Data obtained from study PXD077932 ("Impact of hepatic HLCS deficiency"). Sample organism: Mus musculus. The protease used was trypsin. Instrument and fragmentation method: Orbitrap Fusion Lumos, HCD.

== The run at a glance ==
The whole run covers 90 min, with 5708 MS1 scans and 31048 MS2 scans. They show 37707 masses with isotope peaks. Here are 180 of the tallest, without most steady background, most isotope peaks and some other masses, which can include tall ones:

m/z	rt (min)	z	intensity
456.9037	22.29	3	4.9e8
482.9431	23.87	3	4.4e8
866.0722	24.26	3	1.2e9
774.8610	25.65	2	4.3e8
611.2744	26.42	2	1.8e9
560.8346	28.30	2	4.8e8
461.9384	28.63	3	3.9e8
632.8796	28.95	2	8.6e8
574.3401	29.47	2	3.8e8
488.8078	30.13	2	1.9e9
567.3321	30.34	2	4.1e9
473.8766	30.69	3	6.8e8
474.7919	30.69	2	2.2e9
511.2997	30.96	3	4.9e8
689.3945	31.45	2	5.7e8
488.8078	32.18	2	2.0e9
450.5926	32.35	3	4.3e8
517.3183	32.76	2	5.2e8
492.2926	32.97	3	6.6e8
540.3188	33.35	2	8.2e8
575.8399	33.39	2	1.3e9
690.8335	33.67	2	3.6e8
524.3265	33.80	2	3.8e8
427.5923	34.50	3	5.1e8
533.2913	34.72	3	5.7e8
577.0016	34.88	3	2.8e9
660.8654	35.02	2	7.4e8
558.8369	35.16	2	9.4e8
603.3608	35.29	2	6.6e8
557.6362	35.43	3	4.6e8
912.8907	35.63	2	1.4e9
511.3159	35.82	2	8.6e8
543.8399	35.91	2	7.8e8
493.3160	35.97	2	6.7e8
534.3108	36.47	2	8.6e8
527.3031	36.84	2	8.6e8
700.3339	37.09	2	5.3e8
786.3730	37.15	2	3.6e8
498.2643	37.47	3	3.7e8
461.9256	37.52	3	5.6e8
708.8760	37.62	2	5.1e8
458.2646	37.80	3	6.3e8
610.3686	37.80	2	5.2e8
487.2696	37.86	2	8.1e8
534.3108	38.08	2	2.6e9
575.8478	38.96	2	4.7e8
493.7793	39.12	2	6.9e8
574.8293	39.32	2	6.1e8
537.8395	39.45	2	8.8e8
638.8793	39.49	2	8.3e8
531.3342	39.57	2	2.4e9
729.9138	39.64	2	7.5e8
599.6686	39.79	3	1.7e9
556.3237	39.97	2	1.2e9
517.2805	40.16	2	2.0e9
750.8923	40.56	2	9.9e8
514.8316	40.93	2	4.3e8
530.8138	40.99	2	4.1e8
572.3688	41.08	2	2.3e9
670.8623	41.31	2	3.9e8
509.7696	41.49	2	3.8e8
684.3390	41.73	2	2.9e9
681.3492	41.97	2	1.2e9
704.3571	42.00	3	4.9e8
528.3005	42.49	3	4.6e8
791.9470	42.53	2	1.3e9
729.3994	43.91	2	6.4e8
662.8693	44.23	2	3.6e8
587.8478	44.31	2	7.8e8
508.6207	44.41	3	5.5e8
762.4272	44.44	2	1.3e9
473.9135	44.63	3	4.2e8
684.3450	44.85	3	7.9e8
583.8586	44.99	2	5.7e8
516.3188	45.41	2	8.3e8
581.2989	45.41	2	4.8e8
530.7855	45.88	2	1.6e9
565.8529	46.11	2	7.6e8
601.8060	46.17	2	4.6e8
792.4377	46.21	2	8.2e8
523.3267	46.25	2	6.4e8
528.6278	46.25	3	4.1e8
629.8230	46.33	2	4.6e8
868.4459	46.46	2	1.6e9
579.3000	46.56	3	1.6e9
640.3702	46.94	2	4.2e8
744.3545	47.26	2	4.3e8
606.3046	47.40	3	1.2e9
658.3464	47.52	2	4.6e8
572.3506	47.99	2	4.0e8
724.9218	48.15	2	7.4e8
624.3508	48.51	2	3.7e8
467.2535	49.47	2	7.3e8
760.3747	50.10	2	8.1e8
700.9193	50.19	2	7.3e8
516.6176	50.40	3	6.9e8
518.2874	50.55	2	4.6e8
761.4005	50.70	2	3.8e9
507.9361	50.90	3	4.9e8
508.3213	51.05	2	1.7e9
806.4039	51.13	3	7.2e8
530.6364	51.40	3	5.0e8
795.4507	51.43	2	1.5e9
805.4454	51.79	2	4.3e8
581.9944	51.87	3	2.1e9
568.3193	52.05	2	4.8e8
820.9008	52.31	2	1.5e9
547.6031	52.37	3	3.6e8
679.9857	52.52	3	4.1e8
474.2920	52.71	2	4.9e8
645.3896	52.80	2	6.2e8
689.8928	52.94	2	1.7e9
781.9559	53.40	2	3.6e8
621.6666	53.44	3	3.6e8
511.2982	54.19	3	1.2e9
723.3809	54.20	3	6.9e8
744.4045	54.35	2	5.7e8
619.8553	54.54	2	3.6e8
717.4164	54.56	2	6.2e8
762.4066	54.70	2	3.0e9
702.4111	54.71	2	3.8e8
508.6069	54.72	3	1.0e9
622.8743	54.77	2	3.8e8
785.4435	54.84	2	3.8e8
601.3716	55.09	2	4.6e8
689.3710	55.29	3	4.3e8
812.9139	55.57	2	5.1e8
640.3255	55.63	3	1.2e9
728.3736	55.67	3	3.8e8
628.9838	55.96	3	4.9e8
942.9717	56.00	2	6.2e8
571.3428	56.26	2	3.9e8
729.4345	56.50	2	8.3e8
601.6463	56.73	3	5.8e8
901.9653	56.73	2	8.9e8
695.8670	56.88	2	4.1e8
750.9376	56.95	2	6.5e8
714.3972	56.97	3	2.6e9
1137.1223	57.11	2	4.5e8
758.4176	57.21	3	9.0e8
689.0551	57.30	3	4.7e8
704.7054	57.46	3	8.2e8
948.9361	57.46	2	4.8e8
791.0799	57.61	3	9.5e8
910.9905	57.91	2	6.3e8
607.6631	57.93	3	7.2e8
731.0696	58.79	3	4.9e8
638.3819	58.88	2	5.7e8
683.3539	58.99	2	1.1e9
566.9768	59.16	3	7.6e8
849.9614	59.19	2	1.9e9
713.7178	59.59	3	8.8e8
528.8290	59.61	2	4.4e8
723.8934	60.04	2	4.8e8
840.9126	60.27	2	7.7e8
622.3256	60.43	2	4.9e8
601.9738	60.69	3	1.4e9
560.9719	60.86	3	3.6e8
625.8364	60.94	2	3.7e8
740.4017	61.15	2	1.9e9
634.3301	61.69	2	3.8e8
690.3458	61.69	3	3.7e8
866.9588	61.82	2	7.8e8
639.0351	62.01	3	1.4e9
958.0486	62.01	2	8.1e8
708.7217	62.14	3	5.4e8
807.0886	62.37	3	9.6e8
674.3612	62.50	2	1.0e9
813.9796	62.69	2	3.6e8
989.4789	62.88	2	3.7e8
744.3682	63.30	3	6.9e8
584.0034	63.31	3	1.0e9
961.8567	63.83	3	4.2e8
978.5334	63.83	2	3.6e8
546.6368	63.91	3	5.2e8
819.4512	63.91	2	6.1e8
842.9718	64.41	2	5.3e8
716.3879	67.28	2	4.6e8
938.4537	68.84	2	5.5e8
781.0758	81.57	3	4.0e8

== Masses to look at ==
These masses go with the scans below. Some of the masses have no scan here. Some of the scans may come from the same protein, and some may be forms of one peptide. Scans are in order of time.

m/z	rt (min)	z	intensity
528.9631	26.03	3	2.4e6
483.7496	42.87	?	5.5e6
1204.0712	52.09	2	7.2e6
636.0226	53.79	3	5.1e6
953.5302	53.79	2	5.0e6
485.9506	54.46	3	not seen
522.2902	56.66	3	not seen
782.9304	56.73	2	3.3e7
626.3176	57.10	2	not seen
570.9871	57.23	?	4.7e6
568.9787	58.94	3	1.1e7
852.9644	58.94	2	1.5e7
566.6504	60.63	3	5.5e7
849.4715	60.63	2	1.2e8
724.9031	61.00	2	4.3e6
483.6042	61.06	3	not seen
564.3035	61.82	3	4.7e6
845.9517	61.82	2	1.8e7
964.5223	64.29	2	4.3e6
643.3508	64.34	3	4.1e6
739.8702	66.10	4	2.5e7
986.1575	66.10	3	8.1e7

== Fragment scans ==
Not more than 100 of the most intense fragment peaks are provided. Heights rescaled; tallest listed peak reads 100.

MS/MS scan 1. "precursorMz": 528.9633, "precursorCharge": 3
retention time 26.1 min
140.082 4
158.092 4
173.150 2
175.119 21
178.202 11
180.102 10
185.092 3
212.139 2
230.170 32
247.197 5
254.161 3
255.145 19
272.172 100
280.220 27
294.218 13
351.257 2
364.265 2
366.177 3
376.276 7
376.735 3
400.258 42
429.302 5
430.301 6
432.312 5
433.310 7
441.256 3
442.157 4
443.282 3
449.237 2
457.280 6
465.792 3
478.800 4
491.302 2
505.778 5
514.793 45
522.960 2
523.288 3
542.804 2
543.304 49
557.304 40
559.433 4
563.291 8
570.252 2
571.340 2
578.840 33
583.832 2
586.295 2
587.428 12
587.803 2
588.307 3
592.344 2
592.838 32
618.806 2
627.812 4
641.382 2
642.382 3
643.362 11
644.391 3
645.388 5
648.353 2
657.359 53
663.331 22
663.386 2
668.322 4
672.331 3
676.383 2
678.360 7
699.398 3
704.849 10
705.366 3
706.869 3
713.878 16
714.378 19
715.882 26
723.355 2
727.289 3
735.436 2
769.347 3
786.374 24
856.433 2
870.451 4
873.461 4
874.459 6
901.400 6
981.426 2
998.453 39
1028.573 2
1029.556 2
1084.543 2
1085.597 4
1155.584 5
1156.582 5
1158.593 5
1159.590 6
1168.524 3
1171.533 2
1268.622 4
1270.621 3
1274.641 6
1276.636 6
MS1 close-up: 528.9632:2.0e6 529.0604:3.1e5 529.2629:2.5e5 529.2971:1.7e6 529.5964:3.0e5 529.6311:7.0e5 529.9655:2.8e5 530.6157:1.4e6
Ion assignments: 175.119 is y_1 | 272.172 is y_2 | 557.304 is y_5 | 672.331 is y_6 | 786.374 is y_7 | 901.400 is y_8 | 998.453 is y_9 | 587.428 is b_1 | 294.218 is b_1 2+ | 400.258 is b_3 2+ | 457.280 is b_4 2+ | 1028.573 is b_5 | 514.793 is b_5 2+ | 1085.597 is b_6 | 543.304 is b_6 2+ | 592.838 is b_7 2+ | 657.359 is b_8 2+ | 158.092 is y_1-NH3 | 254.161 is y_2-H2O | 255.145 is y_2-NH3 | 769.347 is y_7-NH3 | 981.426 is y_9-NH3 | 583.832 is b_7-H2O 2+ | 648.353 is b_8-H2O 2+ | 559.433 is a_1 | 522.960 is precursor-H2O 3+ | 523.288 is precursor-NH3 3+ | 442.157 is int PDND | 230.170 is whole tag
ID: [TMT6plex]-K[TMT6plex]PDNDGVEPR
Conf.: almost certain, 99%
Protein: Coiled-coil domain-containing protein 97 (Ccdc97, Q9DBT3)

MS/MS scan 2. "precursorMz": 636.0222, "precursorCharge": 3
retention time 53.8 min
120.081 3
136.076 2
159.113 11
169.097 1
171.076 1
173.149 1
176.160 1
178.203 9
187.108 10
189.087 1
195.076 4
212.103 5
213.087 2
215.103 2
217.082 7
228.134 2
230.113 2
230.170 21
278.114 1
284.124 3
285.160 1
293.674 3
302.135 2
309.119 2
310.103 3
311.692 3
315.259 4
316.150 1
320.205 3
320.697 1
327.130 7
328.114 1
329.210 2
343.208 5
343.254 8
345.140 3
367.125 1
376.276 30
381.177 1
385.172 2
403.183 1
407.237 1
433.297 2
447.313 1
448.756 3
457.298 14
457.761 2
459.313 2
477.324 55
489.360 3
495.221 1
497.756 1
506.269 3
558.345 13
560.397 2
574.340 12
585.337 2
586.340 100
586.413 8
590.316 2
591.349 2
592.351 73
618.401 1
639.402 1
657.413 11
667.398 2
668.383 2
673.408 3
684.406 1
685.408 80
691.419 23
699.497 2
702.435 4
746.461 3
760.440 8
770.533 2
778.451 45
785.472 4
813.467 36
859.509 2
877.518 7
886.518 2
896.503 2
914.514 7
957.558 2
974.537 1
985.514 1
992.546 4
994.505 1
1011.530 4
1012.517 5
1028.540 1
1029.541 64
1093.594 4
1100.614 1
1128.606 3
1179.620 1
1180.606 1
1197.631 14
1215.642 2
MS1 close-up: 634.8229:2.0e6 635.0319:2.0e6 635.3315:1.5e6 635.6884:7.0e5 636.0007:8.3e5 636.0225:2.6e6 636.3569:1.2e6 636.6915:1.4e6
Ion assignments: 376.276 is y_1 | 477.324 is y_2 | 592.351 is y_3 | 691.419 is y_4 | 778.451 is y_5 | 877.518 is y_6 | 992.546 is y_7 | 1093.594 is y_8 | 343.254 is b_1 | 457.298 is b_2 | 586.340 is b_3 | 685.408 is b_4 | 813.467 is b_5 | 914.514 is b_6 | 1029.541 is b_7 | 1128.606 is b_8 | 1215.642 is b_9 | 459.313 is y_2-H2O | 574.340 is y_3-H2O | 673.408 is y_4-H2O | 760.440 is y_5-H2O | 859.509 is y_6-H2O | 974.537 is y_7-H2O | 667.398 is b_4-H2O | 668.383 is b_4-NH3 | 896.503 is b_6-H2O | 1011.530 is b_7-H2O | 1012.517 is b_7-NH3 | 1197.631 is b_9-H2O | 315.259 is a_1 | 558.345 is a_3 | 657.413 is a_4 | 785.472 is a_5 | 886.518 is a_6 | 1100.614 is a_8 | 159.113 is int VS-CO | 169.097 is int VS-H2O | 187.108 is int VS | 189.087 is int TD-CO | 212.103 is int QT-H2O | 215.103 is int DV | 217.082 is int TD | 228.134 is int VQ | 230.113 is int QT | 284.124 is int DVS-H2O | 302.135 is int DVS | 316.150 is int TDV | 327.130 is int QTD-H2O | 345.140 is int QTD | 403.183 is int TDVS | 230.170 is whole tag
ID: [TMT6plex]-INEVQTDVSVDTK[TMT6plex]
Conf.: almost certain, 99%
Protein: Twinfilin-1 (Twf1, Q91YR1)

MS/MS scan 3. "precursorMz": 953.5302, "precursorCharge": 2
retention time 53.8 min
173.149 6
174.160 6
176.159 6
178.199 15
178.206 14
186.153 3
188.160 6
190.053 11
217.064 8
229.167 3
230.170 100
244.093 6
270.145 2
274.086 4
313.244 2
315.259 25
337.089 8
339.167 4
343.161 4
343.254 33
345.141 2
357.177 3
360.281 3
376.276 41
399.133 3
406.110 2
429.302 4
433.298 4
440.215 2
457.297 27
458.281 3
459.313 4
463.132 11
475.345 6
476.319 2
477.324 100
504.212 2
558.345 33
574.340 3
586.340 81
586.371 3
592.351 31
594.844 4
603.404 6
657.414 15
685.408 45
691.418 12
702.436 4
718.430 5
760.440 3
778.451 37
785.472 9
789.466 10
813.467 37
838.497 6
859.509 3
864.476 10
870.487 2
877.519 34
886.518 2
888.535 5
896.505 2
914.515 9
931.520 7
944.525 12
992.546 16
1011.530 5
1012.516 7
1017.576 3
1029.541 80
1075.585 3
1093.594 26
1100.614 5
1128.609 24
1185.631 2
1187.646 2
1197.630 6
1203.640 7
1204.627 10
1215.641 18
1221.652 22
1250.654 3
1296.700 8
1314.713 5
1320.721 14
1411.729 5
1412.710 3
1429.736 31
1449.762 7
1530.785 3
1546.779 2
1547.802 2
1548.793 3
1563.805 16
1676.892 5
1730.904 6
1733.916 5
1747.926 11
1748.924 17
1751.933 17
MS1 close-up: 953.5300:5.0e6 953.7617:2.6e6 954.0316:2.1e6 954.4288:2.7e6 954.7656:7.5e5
Same neutral mass as scan 2, in a different charge state and at about the same time. The peaks in common include that scan's y_1, y_2, y_3, y_4, y_5, y_6, y_7 and y_8.
Ion assignments: 376.276 is y_1 | 477.324 is y_2 | 592.351 is y_3 | 691.418 is y_4 | 778.451 is y_5 | 877.519 is y_6 | 992.546 is y_7 | 1093.594 is y_8 | 1221.652 is y_9 | 1320.721 is y_10 | 1449.762 is y_11 | 1563.805 is y_12 | 343.254 is b_1 | 457.297 is b_2 | 586.340 is b_3 | 685.408 is b_4 | 813.467 is b_5 | 914.515 is b_6 | 1029.541 is b_7 | 1128.609 is b_8 | 1215.641 is b_9 | 1314.713 is b_10 | 1429.736 is b_11 | 1530.785 is b_12 | 459.313 is y_2-H2O | 574.340 is y_3-H2O | 760.440 is y_5-H2O | 859.509 is y_6-H2O | 1075.585 is y_8-H2O | 1203.640 is y_9-H2O | 1204.627 is y_9-NH3 | 1546.779 is y_12-NH3 | 896.505 is b_6-H2O | 1011.530 is b_7-H2O | 1012.516 is b_7-NH3 | 1197.630 is b_9-H2O | 1296.700 is b_10-H2O | 1411.729 is b_11-H2O | 1412.710 is b_11-NH3 | 315.259 is a_1 | 429.302 is a_2 | 558.345 is a_3 | 657.414 is a_4 | 785.472 is a_5 | 886.518 is a_6 | 1100.614 is a_8 | 1187.646 is a_9 | 944.525 is precursor-H2O 2+ | 244.093 is int NE | 339.167 is int EVQ-H2O | 343.161 is int NEV | 345.141 is int QTD | 357.177 is int EVQ | 230.170 is whole tag
ID: [TMT6plex]-INEVQTDVSVDTK[TMT6plex]
Conf.: almost certain, 99%
Protein: Twinfilin-1 (Twf1, Q91YR1)

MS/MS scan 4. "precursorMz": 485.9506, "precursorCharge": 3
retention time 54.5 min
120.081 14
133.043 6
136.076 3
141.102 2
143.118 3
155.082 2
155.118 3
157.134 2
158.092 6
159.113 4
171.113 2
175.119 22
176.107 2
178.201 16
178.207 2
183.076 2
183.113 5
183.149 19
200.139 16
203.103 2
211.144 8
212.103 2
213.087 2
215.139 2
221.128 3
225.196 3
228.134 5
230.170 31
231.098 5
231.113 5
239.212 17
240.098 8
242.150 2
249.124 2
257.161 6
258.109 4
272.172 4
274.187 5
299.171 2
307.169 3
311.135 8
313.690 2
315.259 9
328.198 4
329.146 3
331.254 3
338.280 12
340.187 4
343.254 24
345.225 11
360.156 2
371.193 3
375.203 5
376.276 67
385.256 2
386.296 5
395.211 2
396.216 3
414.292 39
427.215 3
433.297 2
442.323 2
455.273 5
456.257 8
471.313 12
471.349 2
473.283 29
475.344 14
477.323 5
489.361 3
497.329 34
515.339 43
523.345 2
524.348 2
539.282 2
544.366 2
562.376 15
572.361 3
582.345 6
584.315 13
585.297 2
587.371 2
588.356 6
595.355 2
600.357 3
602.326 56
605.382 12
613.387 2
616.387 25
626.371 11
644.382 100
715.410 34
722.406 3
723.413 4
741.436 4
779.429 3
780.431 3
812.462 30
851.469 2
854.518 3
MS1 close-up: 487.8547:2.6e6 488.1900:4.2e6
Ion assignments: 175.119 is y_1 | 274.187 is y_2 | 345.225 is y_3 | 473.283 is y_4 | 602.326 is y_5 | 715.410 is y_6 | 812.462 is y_7 | 343.254 is b_1 | 414.292 is b_2 | 515.339 is b_3 | 644.382 is b_4 | 741.436 is b_5 | 854.518 is b_6 | 158.092 is y_1-NH3 | 257.161 is y_2-NH3 | 328.198 is y_3-NH3 | 455.273 is y_4-H2O | 456.257 is y_4-NH3 | 584.315 is y_5-H2O | 585.297 is y_5-NH3 | 497.329 is b_3-H2O | 626.371 is b_4-H2O | 315.259 is a_1 | 386.296 is a_2 | 616.387 is a_4 | 143.118 is int AV-CO | 171.113 is int AV | 183.149 is int PL-CO | 203.103 is int TE-CO | 211.144 is int PL | 213.087 is int TE-H2O | 231.098 is int TE | 240.098 is int EQ-H2O | 258.109 is int EQ | 299.171 is int QAV | 311.135 is int EQA-H2O | 329.146 is int EQA | 340.187 is int EPL | 371.193 is int LEQ | 539.282 is int PLEQA | 230.170 is whole tag
ID: [TMT6plex]-LATEPLEQAVR
Conf.: almost certain, 99%
Protein: Cysteine--tRNA ligase, cytoplasmic (Cars1, Q9ER72)

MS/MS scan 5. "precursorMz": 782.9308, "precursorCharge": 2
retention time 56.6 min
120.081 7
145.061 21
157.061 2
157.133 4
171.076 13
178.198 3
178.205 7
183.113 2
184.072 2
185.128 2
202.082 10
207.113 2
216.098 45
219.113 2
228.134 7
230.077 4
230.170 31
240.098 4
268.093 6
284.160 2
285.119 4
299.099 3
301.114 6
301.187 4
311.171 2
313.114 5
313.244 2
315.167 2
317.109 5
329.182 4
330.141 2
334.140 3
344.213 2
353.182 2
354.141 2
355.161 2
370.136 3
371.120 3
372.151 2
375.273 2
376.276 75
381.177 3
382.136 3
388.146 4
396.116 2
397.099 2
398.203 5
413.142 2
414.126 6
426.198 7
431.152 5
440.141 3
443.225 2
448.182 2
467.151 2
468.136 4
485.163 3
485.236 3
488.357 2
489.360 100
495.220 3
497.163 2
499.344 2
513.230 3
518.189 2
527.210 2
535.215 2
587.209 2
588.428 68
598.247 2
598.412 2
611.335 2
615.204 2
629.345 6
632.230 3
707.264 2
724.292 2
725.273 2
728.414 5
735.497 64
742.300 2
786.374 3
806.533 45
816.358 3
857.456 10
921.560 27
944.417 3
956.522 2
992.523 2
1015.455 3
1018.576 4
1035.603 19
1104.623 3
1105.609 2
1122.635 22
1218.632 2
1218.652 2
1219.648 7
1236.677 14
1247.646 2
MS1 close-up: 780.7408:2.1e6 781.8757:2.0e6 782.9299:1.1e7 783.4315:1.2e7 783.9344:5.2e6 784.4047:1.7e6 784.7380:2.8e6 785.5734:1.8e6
Ion assignments: 376.276 is y_1 | 489.360 is y_2 | 588.428 is y_3 | 735.497 is y_4 | 806.533 is y_5 | 921.560 is y_6 | 1035.603 is y_7 | 1122.635 is y_8 | 1236.677 is y_9 | 145.061 is b_2 | 216.098 is b_3 | 329.182 is b_4 | 443.225 is b_5 | 1018.576 is y_7-NH3 | 1104.623 is y_8-H2O | 1105.609 is y_8-NH3 | 1219.648 is y_9-NH3 | 311.171 is b_4-H2O | 426.198 is b_5-NH3 | 513.230 is b_6-NH3 | 742.300 is b_8-NH3 | 301.187 is a_4 | 157.133 is int AL-CO | 184.072 is int NS-H2O | 185.128 is int AL | 202.082 is int NS | 219.113 is int AF | 228.134 is int LN | 230.077 is int ND | 299.099 is int SND-H2O | 301.114 is int NDA | 315.167 is int LNS | 317.109 is int SND | 334.140 is int DAF | 388.146 is int SNDA | 431.152 is int NSND | 448.182 is int NDAF | 120.081 is immonium F | 230.170 is whole tag
ID: SGALNSNDAFVLK[TMT6plex]
Conf.: almost certain, 99%
Protein: Gelsolin (Gsn, P13020)

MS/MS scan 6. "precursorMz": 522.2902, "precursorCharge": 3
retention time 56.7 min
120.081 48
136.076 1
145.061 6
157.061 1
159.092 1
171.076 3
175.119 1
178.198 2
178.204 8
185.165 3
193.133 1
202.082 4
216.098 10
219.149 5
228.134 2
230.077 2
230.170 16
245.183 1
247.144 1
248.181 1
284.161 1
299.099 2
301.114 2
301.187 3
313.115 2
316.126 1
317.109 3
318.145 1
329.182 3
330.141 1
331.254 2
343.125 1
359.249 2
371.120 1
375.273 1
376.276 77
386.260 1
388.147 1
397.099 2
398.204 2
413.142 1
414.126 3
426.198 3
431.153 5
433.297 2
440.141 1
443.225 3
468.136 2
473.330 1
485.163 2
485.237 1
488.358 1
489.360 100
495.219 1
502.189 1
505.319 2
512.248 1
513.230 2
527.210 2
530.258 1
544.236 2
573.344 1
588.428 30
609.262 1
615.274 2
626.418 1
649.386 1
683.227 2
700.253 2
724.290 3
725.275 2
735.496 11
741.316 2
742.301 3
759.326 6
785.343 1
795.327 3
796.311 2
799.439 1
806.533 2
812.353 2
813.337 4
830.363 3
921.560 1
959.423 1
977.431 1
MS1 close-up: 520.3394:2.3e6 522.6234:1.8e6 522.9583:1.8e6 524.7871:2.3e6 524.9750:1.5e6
The same neutral mass as scan 5, at another charge and at about the same time. Recurring here: that scan's b_4, b_5, y_1, y_2, y_3, y_4, y_5 and y_6.
Ion assignments: 376.276 is y_1 | 489.360 is y_2 | 245.183 is y_2 2+ | 588.428 is y_3 | 735.496 is y_4 | 806.533 is y_5 | 921.560 is y_6 | 145.061 is b_2 | 216.098 is b_3 | 329.182 is b_4 | 443.225 is b_5 | 530.258 is b_6 | 759.326 is b_8 | 830.363 is b_9 | 977.431 is b_10 | 359.249 is y_1-NH3 | 426.198 is b_5-NH3 | 512.248 is b_6-H2O | 513.230 is b_6-NH3 | 741.316 is b_8-H2O | 742.301 is b_8-NH3 | 812.353 is b_9-H2O | 813.337 is b_9-NH3 | 959.423 is b_10-H2O | 301.187 is a_4 | 202.082 is int NS | 219.149 is int FV-CO | 228.134 is int LN | 230.077 is int ND | 247.144 is int FV | 299.099 is int SND-H2O | 301.114 is int NDA | 316.126 is int NSN | 317.109 is int SND | 388.147 is int SNDA | 431.153 is int NSND | 120.081 is immonium F | 230.170 is whole tag
ID: SGALNSNDAFVLK[TMT6plex]
Conf.: almost certain, 99%
Protein: Gelsolin (Gsn, P13020)

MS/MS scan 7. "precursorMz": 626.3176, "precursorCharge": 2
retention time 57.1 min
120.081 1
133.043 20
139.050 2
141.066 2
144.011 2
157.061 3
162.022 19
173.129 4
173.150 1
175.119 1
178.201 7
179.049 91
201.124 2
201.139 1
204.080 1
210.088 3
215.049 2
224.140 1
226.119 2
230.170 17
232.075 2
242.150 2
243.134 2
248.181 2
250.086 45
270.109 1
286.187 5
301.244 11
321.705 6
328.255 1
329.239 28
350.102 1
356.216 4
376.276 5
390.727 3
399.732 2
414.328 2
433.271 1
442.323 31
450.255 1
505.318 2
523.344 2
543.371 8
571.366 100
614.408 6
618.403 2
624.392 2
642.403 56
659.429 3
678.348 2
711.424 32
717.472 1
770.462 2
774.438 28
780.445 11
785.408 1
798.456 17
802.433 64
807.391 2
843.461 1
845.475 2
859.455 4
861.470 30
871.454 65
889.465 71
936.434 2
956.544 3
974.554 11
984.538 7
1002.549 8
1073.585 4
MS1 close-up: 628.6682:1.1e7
Ion assignments: 179.049 is y_1 | 250.086 is y_2 | 329.239 is b_1 | 442.323 is b_2 | 571.366 is b_3 | 642.403 is b_4 | 802.433 is b_5 | 889.465 is b_6 | 1002.549 is b_7 | 1073.585 is b_8 | 232.075 is y_2-H2O | 624.392 is b_4-H2O | 871.454 is b_6-H2O | 984.538 is b_7-H2O | 301.244 is a_1 | 414.328 is a_2 | 543.371 is a_3 | 614.408 is a_4 | 774.438 is a_5 | 861.470 is a_6 | 974.554 is a_7 | 173.129 is int SI-CO | 201.124 is int SI | 243.134 is int LE | 133.043 is immonium C(cam) | 230.170 is whole tag
ID: [TMT6plex]-VLEAC[Carbamidomethyl]SIAC[Carbamidomethyl]
Conf.: almost certain, 99%
Protein: Serine hydroxymethyltransferase, cytosolic (Shmt1, P50431)

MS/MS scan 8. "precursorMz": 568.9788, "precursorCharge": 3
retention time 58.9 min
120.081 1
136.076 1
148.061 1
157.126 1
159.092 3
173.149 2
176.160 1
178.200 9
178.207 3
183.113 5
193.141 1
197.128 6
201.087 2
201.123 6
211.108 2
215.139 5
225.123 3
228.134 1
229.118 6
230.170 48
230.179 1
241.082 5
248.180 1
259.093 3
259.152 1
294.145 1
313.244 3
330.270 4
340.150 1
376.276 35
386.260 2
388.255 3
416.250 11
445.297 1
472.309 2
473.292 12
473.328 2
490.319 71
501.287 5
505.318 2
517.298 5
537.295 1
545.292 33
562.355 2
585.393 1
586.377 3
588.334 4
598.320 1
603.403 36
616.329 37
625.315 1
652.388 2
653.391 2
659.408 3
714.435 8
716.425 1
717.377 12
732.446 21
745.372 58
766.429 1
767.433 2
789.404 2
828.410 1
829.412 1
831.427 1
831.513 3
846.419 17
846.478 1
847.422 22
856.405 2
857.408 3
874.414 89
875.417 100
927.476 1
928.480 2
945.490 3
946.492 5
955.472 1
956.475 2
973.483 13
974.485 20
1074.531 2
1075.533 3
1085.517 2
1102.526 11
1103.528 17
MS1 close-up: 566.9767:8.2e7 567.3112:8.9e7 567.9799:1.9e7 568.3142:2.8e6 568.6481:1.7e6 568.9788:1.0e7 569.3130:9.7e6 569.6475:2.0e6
Ion assignments: 376.276 is y_1 | 490.319 is y_2 | 603.403 is y_3 | 732.446 is y_4 | 831.513 is y_5 | 416.250 is b_1 | 545.292 is b_2 | 616.329 is b_3 | 745.372 is b_4 | 874.414 is b_5 | 973.483 is b_6 | 1102.526 is b_7 | 472.309 is y_2-H2O | 473.292 is y_2-NH3 | 585.393 is y_3-H2O | 586.377 is y_3-NH3 | 714.435 is y_4-H2O | 598.320 is b_3-H2O | 856.405 is b_5-H2O | 955.472 is b_6-H2O | 388.255 is a_1 | 517.298 is a_2 | 588.334 is a_3 | 717.377 is a_4 | 846.419 is a_5 | 945.490 is a_6 | 1074.531 is a_7 | 201.087 is int EA | 201.123 is int EV-CO | 211.108 is int EV-H2O | 228.134 is int LN | 229.118 is int EV | 241.082 is int EE-H2O | 259.093 is int EE | 159.092 is immonium W | 230.170 is whole tag | 875.417 is b_5 isotope
ID: [TMT6plex]-WEAEEVELNK[TMT6plex]
Conf.: almost certain, 99%
Protein: Cysteine--tRNA ligase, cytoplasmic (Cars1, Q9ER72)

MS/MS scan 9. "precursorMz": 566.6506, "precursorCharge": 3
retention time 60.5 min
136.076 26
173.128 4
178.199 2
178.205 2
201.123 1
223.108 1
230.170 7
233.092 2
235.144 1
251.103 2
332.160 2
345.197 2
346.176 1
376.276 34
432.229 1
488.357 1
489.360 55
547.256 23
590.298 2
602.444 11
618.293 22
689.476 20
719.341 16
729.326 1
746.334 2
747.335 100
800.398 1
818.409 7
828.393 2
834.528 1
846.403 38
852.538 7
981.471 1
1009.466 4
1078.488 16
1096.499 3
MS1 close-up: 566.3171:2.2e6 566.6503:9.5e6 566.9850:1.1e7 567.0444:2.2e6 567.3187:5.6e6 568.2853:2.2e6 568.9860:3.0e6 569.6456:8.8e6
Ion assignments: 376.276 is y_1 | 489.360 is y_2 | 602.444 is y_3 | 689.476 is y_4 | 852.538 is y_5 | 345.197 is b_1 | 432.229 is b_2 | 547.256 is b_3 | 618.293 is b_4 | 747.335 is b_5 | 846.403 is b_6 | 1009.466 is b_7 | 1096.499 is b_8 | 834.528 is y_5-H2O | 729.326 is b_5-H2O | 828.393 is b_6-H2O | 1078.488 is b_8-H2O | 590.298 is a_4 | 719.341 is a_5 | 818.409 is a_6 | 981.471 is a_7 | 173.128 is int SI-CO | 201.123 is int SI | 223.108 is int YS-CO | 233.092 is int YS-H2O | 251.103 is int YS | 136.076 is immonium Y | 230.170 is whole tag
ID: [TMT6plex]-DSDAEVYSIIK[TMT6plex]
Conf.: almost certain, 99%
Protein: Serine hydroxymethyltransferase, cytosolic (Shmt1, P50431)

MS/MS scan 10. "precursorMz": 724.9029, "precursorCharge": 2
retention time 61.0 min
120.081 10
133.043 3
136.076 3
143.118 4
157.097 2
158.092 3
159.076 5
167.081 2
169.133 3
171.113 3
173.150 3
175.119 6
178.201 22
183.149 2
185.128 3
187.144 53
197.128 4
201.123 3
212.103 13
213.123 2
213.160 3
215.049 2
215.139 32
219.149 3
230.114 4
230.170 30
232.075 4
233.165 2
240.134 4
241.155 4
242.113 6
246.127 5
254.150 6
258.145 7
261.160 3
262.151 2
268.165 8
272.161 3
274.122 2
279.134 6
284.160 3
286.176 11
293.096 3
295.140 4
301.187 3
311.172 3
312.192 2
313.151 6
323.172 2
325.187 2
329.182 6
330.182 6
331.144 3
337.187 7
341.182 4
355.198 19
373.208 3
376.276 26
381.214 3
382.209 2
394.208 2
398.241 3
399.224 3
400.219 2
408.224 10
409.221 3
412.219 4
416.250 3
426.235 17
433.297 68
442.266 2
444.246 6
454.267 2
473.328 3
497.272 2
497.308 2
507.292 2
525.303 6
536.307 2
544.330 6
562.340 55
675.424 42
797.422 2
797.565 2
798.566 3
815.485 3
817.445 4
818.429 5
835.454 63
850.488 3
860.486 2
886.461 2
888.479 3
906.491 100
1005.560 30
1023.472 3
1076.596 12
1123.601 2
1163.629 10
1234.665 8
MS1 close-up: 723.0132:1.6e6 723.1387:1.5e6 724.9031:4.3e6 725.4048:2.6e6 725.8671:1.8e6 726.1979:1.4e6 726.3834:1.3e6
Ion assignments: 376.276 is y_1 | 433.297 is y_2 | 562.340 is y_3 | 675.424 is y_4 | 835.454 is y_5 | 906.491 is y_6 | 1005.560 is y_7 | 1076.596 is y_8 | 1163.629 is y_9 | 1234.665 is y_10 | 215.139 is b_2 | 286.176 is b_3 | 373.208 is b_4 | 444.246 is b_5 | 544.330 is y_3-H2O | 817.445 is y_5-H2O | 818.429 is y_5-NH3 | 888.479 is y_6-H2O | 197.128 is b_2-H2O | 268.165 is b_3-H2O | 355.198 is b_4-H2O | 426.235 is b_5-H2O | 525.303 is b_6-H2O | 187.144 is a_2 | 416.250 is a_5 | 143.118 is int AV-CO | 159.076 is int AS | 171.113 is int AV | 185.128 is int LA | 212.103 is int ASA-H2O | 230.114 is int ASA | 232.075 is int AC[Carbamidomethyl] | 240.134 is int SAV-H2O | 246.127 is int C[Carbamidomethyl]L-CO | 254.150 is int LAS-H2O | 258.145 is int SAV | 272.161 is int LAS | 274.122 is int C[Carbamidomethyl]L | 329.182 is int ASAV | 331.144 is int VAC[Carbamidomethyl] | 133.043 is immonium C(cam) | 230.170 is whole tag
ID: TLASAVAC[Carbamidomethyl]LEGK[TMT6plex]
Conf.: almost certain, 99%
Protein: BRCA1-associated protein (Brap, Q99MP8)

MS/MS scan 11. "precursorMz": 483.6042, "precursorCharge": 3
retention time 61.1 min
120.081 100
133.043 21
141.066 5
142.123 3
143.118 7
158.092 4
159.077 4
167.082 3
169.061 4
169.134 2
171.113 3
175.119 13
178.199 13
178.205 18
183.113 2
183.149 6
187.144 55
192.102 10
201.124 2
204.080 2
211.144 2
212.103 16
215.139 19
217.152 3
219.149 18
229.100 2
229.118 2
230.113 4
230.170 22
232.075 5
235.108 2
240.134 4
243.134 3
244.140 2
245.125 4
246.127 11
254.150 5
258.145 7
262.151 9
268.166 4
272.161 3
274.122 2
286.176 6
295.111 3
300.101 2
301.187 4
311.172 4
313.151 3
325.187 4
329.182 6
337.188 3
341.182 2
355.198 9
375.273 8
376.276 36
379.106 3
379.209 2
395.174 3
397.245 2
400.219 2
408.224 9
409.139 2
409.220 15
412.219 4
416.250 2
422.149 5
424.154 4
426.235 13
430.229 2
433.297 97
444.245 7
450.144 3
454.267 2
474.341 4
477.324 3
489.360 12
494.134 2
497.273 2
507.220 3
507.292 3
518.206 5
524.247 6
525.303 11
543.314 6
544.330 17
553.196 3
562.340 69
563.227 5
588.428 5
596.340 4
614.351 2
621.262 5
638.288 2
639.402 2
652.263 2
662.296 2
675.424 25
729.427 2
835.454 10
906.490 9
Same neutral mass as scan 10, at another charge and at about the same time. Shared peaks include that scan's b_3, b_5, y_1, y_2, y_3, y_4, y_5 and y_6.
Ion assignments: 376.276 is y_1 | 433.297 is y_2 | 217.152 is y_2 2+ | 562.340 is y_3 | 675.424 is y_4 | 835.454 is y_5 | 906.490 is y_6 | 215.139 is b_2 | 286.176 is b_3 | 444.245 is b_5 | 543.314 is b_6 | 614.351 is b_7 | 544.330 is y_3-H2O | 268.166 is b_3-H2O | 355.198 is b_4-H2O | 426.235 is b_5-H2O | 525.303 is b_6-H2O | 596.340 is b_7-H2O | 187.144 is a_2 | 416.250 is a_5 | 141.066 is int AS-H2O | 143.118 is int AV-CO | 159.077 is int AS | 171.113 is int AV | 204.080 is int AC[Carbamidomethyl]-CO | 212.103 is int ASA-H2O | 230.113 is int ASA | 232.075 is int AC[Carbamidomethyl] | 240.134 is int SAV-H2O | 243.134 is int LE | 246.127 is int C[Carbamidomethyl]L-CO | 254.150 is int LAS-H2O | 258.145 is int SAV | 272.161 is int LAS | 274.122 is int C[Carbamidomethyl]L | 329.182 is int ASAV | 133.043 is immonium C(cam) | 230.170 is whole tag
ID: TLASAVAC[Carbamidomethyl]LEGK[TMT6plex]
Conf.: almost certain, 99%
Protein: BRCA1-associated protein (Brap, Q99MP8)

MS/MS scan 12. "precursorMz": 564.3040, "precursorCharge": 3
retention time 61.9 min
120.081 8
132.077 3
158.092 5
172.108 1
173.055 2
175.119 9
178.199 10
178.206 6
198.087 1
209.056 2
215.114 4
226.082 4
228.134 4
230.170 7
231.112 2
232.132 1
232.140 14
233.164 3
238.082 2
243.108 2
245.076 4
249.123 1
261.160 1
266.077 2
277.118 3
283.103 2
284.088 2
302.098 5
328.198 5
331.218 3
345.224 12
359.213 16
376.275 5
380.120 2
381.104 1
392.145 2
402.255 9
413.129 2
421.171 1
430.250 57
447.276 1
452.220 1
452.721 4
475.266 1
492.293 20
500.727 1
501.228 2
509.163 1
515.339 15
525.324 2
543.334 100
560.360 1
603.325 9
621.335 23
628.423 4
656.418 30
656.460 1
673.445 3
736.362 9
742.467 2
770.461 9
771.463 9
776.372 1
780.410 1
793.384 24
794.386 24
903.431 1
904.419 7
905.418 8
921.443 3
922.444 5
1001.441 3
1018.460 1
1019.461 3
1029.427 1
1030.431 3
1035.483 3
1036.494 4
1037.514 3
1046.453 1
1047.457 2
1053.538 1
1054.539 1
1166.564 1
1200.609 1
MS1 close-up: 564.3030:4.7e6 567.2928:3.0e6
Ion assignments: 175.119 is y_1 | 232.140 is y_2 | 345.224 is y_3 | 492.293 is y_4 | 621.335 is y_5 | 736.362 is y_6 | 793.384 is y_7 | 921.443 is y_8 | 1035.483 is y_9 | 359.213 is b_1 | 430.250 is b_2 | 543.334 is b_3 | 656.418 is b_4 | 770.461 is b_5 | 158.092 is y_1-NH3 | 215.114 is y_2-NH3 | 328.198 is y_3-NH3 | 475.266 is y_4-NH3 | 603.325 is y_5-H2O | 903.431 is y_8-H2O | 904.419 is y_8-NH3 | 452.220 is y_8-H2O 2+ | 1018.460 is y_9-NH3 | 525.324 is b_3-H2O | 1053.538 is b_8-NH3 | 331.218 is a_1 | 402.255 is a_2 | 515.339 is a_3 | 628.423 is a_4 | 742.467 is a_5 | 173.055 is int GD | 228.134 is int LN | 233.164 is int FL-CO | 243.108 is int NQ | 245.076 is int DE | 249.123 is int EF-CO | 261.160 is int FL | 277.118 is int EF | 284.088 is int GDE-H2O | 302.098 is int GDE | 392.145 is int DEF | 120.081 is immonium F | 230.170 is whole tag | 771.463 is b_5 isotope | 794.386 is y_7 isotope | 905.418 is y_8-NH3 isotope | 1054.539 is b_8-NH3 isotope
ID: [TMT6plex]-EALLNQGDEFLGR
Conf.: almost certain, 99%
Protein: Cytochrome P450 2C44 (Cyp2c23, E9Q5K4)

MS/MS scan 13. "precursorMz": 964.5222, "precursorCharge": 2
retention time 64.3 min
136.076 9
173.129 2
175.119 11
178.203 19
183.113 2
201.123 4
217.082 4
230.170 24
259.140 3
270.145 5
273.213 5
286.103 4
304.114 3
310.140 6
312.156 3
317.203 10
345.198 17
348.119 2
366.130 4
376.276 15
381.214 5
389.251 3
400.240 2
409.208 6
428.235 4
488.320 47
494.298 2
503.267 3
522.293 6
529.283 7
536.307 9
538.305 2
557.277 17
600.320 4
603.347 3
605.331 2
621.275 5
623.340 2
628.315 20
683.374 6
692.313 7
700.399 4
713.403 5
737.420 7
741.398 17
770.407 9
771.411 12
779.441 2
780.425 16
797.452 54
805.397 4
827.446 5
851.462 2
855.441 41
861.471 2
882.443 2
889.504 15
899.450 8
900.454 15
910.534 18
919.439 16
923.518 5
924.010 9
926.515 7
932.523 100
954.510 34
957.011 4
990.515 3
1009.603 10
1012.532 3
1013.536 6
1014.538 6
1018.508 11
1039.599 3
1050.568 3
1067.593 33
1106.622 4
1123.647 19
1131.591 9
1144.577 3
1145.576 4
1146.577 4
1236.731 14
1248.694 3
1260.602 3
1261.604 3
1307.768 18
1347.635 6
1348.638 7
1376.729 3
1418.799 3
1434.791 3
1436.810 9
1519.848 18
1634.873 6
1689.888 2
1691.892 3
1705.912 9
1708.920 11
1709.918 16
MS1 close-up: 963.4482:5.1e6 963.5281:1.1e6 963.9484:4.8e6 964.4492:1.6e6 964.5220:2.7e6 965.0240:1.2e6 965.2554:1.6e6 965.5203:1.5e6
Ion assignments: 175.119 is y_1 | 389.251 is y_3 | 488.320 is y_4 | 603.347 is y_5 | 700.399 is y_6 | 797.452 is y_7 | 910.534 is y_8 | 1009.603 is y_9 | 1123.647 is y_10 | 1236.731 is y_11 | 1307.768 is y_12 | 1436.810 is y_13 | 345.198 is b_1 | 621.275 is b_3 | 692.313 is b_4 | 805.397 is b_5 | 919.439 is b_6 | 1018.508 is b_7 | 1131.591 is b_8 | 259.140 is y_2-NH3 | 683.374 is y_6-NH3 | 779.441 is y_7-H2O | 780.425 is y_7-NH3 | 1106.622 is y_10-NH3 | 1418.799 is y_13-H2O | 1519.848 is y_14-CH4SO | 428.235 is b_2-CH4SO | 557.277 is b_3-CH4SO | 628.315 is b_4-CH4SO | 741.398 is b_5-CH4SO | 855.441 is b_6-CH4SO | 954.510 is b_7-CH4SO | 1067.593 is b_8-CH4SO | 1376.729 is b_11-CH4SO | 1634.873 is b_13-H2O | 317.203 is a_1 | 990.515 is a_7 | 932.523 is precursor-CH4SO 2+ | 310.140 is int PPD | 312.156 is int PDV | 348.119 is int M[Oxidation]EA | 409.208 is int PPDV | 522.293 is int PPDVL | 623.340 is int PPDVLT | 230.170 is whole tag
ID: [TMT6plex]-DM[Oxidation]EALNVLPPDVLTR
Conf.: almost certain, 99%
Protein: Cysteine--tRNA ligase, cytoplasmic (Cars1, Q9ER72)

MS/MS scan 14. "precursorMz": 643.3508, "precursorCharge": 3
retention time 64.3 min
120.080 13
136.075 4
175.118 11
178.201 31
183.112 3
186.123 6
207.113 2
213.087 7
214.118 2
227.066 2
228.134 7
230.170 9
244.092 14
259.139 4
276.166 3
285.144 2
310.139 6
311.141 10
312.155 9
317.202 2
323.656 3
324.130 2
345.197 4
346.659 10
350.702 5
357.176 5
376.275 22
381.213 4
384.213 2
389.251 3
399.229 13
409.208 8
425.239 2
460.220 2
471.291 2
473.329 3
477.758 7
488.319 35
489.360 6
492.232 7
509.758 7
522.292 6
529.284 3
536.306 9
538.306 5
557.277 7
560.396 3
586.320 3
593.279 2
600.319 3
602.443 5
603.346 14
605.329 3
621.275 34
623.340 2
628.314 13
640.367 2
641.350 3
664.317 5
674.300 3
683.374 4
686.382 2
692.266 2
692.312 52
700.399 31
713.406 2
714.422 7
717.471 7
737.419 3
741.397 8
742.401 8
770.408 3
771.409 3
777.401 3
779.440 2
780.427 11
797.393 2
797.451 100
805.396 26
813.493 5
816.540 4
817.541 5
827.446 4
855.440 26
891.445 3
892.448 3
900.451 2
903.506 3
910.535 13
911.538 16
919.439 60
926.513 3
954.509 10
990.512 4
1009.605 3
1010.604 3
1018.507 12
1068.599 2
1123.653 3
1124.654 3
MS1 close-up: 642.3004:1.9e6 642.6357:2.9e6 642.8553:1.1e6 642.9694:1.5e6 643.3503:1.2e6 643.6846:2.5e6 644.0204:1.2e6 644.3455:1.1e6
The same neutral mass as scan 13, in a different charge state and at about the same time. The peaks in common include that scan's y_3, y_4, y_5, y_6, y_7, y_8, y_9 and y_10.
Ion assignments: 175.118 is y_1 | 276.166 is y_2 | 389.251 is y_3 | 488.319 is y_4 | 603.346 is y_5 | 700.399 is y_6 | 350.702 is y_6 2+ | 797.451 is y_7 | 399.229 is y_7 2+ | 910.535 is y_8 | 1009.605 is y_9 | 1123.653 is y_10 | 345.197 is b_1 | 492.232 is b_2 | 621.275 is b_3 | 692.312 is b_4 | 805.396 is b_5 | 919.439 is b_6 | 1018.507 is b_7 | 259.139 is y_2-NH3 | 186.123 is y_3-H2O 2+ | 471.291 is y_4-NH3 | 586.320 is y_5-NH3 | 683.374 is y_6-NH3 | 779.440 is y_7-H2O | 780.427 is y_7-NH3 | 557.277 is b_3-CH4SO | 628.314 is b_4-CH4SO | 674.300 is b_4-H2O | 741.397 is b_5-CH4SO | 855.440 is b_6-CH4SO | 954.509 is b_7-CH4SO | 317.202 is a_1 | 593.279 is a_3 | 664.317 is a_4 | 777.401 is a_5 | 891.445 is a_6 | 990.512 is a_7 | 213.087 is int PD | 214.118 is int NV | 228.134 is int LN | 310.139 is int PPD | 312.155 is int PDV | 409.208 is int PPDV | 425.239 is int PDVL | 522.292 is int PPDVL | 623.340 is int PPDVLT | 230.170 is whole tag | 892.448 is a_6 isotope | 1010.604 is y_9 isotope | 1124.654 is y_10 isotope
ID: [TMT6plex]-DM[Oxidation]EALNVLPPDVLTR
Conf.: almost certain, 99%
Protein: Cysteine--tRNA ligase, cytoplasmic (Cars1, Q9ER72)

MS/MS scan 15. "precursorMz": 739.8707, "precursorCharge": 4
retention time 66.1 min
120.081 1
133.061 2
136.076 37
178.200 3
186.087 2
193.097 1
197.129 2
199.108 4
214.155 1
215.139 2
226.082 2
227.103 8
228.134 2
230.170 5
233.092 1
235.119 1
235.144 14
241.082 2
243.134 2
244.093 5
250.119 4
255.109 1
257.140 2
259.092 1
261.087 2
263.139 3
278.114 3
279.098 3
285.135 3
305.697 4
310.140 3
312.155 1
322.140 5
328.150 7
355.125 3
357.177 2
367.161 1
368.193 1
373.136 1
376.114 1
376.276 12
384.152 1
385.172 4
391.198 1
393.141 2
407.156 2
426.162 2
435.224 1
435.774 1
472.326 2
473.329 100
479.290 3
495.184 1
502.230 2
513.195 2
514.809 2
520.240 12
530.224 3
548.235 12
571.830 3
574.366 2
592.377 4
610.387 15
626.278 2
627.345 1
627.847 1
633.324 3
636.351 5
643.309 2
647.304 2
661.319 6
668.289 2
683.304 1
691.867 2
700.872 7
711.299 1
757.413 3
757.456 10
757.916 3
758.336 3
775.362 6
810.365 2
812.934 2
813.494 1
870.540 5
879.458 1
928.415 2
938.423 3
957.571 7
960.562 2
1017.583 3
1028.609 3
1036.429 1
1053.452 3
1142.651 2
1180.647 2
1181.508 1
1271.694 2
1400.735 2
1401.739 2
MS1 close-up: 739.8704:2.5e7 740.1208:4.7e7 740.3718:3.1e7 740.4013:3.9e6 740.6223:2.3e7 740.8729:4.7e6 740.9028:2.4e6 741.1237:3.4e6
Ion assignments: 376.276 is y_1 | 473.329 is y_2 | 610.387 is y_3 | 305.697 is y_3 2+ | 757.456 is y_4 | 870.540 is y_5 | 435.774 is y_5 2+ | 957.571 is y_6 | 479.290 is y_6 2+ | 1028.609 is y_7 | 514.809 is y_7 2+ | 1142.651 is y_8 | 571.830 is y_8 2+ | 1271.694 is y_9 | 636.351 is y_9 2+ | 1400.735 is y_10 | 700.872 is y_10 2+ | 757.413 is y_11 2+ | 263.139 is b_2 | 647.304 is b_6 | 810.365 is b_7 | 592.377 is y_3-H2O | 627.345 is y_9-H2O 2+ | 691.867 is y_10-H2O 2+ | 812.934 is y_12-NH3 2+ | 235.144 is a_2 | 186.087 is int NA | 199.108 is int PE-CO | 215.139 is int LE-CO | 227.103 is int PE | 228.134 is int IN | 235.119 is int HP | 241.082 is int EE-H2O | 243.134 is int LE | 244.093 is int DQ | 250.119 is int NY-CO | 257.140 is int FH-CO | 259.092 is int EE | 278.114 is int NY | 279.098 is int YD | 285.135 is int FH | 310.140 is int PET-H2O | 322.140 is int TGY | 328.150 is int PET | 355.125 is int EEN-H2O | 357.177 is int DQL | 373.136 is int EEN | 385.172 is int PETG | 391.198 is int YIN | 393.141 is int NYD | 407.156 is int YDQ | 435.224 is int TGYI | 520.240 is int YDQL | 548.235 is int PETGY | 661.319 is int PETGYI | 120.081 is immonium F | 136.076 is immonium Y | 230.170 is whole tag | 627.847 is y_9-H2O 2+ isotope | 757.916 is y_11 2+ isotope | 1401.739 is y_10 isotope
ID: VYPETGYINYDQLEENASLFHPK[TMT6plex]
Conf.: almost certain, 99%
Protein: Serine hydroxymethyltransferase, cytosolic (Shmt1, P50431)

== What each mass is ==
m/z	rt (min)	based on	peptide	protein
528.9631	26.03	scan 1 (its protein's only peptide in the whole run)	[TMT6plex]-K[TMT6plex]PDNDGVEPR	Ccdc97 (rests on one peptide)
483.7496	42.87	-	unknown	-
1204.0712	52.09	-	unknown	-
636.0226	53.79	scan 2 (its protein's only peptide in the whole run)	[TMT6plex]-INEVQTDVSVDTK[TMT6plex]	Twf1 (rests on one peptide)
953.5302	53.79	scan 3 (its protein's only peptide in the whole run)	[TMT6plex]-INEVQTDVSVDTK[TMT6plex]	Twf1 (rests on one peptide)
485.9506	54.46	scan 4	[TMT6plex]-LATEPLEQAVR	Cars1
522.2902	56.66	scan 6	SGALNSNDAFVLK[TMT6plex]	Gsn
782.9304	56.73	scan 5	SGALNSNDAFVLK[TMT6plex]	Gsn
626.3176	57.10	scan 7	[TMT6plex]-VLEAC[Carbamidomethyl]SIAC[Carbamidomethyl]	Shmt1
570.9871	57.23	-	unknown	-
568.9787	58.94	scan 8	[TMT6plex]-WEAEEVELNK[TMT6plex]	Cars1
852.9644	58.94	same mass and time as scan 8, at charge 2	[TMT6plex]-WEAEEVELNK[TMT6plex]	Cars1
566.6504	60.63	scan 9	[TMT6plex]-DSDAEVYSIIK[TMT6plex]	Shmt1
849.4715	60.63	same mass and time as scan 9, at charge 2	[TMT6plex]-DSDAEVYSIIK[TMT6plex]	Shmt1
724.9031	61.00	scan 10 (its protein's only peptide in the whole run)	TLASAVAC[Carbamidomethyl]LEGK[TMT6plex]	Brap (rests on one peptide)
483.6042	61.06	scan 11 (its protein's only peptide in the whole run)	TLASAVAC[Carbamidomethyl]LEGK[TMT6plex]	Brap (rests on one peptide)
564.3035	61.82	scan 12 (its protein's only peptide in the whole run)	[TMT6plex]-EALLNQGDEFLGR	Cyp2c23 (rests on one peptide)
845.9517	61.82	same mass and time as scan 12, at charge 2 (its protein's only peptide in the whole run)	[TMT6plex]-EALLNQGDEFLGR	Cyp2c23 (rests on one peptide)
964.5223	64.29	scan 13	[TMT6plex]-DM[Oxidation]EALNVLPPDVLTR	Cars1
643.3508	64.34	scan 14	[TMT6plex]-DM[Oxidation]EALNVLPPDVLTR	Cars1
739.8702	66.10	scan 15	VYPETGYINYDQLEENASLFHPK[TMT6plex]	Shmt1
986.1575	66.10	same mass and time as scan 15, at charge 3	VYPETGYINYDQLEENASLFHPK[TMT6plex]	Shmt1

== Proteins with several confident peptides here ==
- Scans 4, 8, 13 and 14: 3 peptides of Cysteine--tRNA ligase, cytoplasmic (Cars1, Q9ER72). These scans cover residues 244-254, 309-323 and 566-575 of its 831 residues.
- Scans 7, 9 and 15: 3 peptides of Serine hydroxymethyltransferase, cytosolic (Shmt1, P50431). These scans cover residues 22-32, 168-190 and 370-378 of its 478 residues.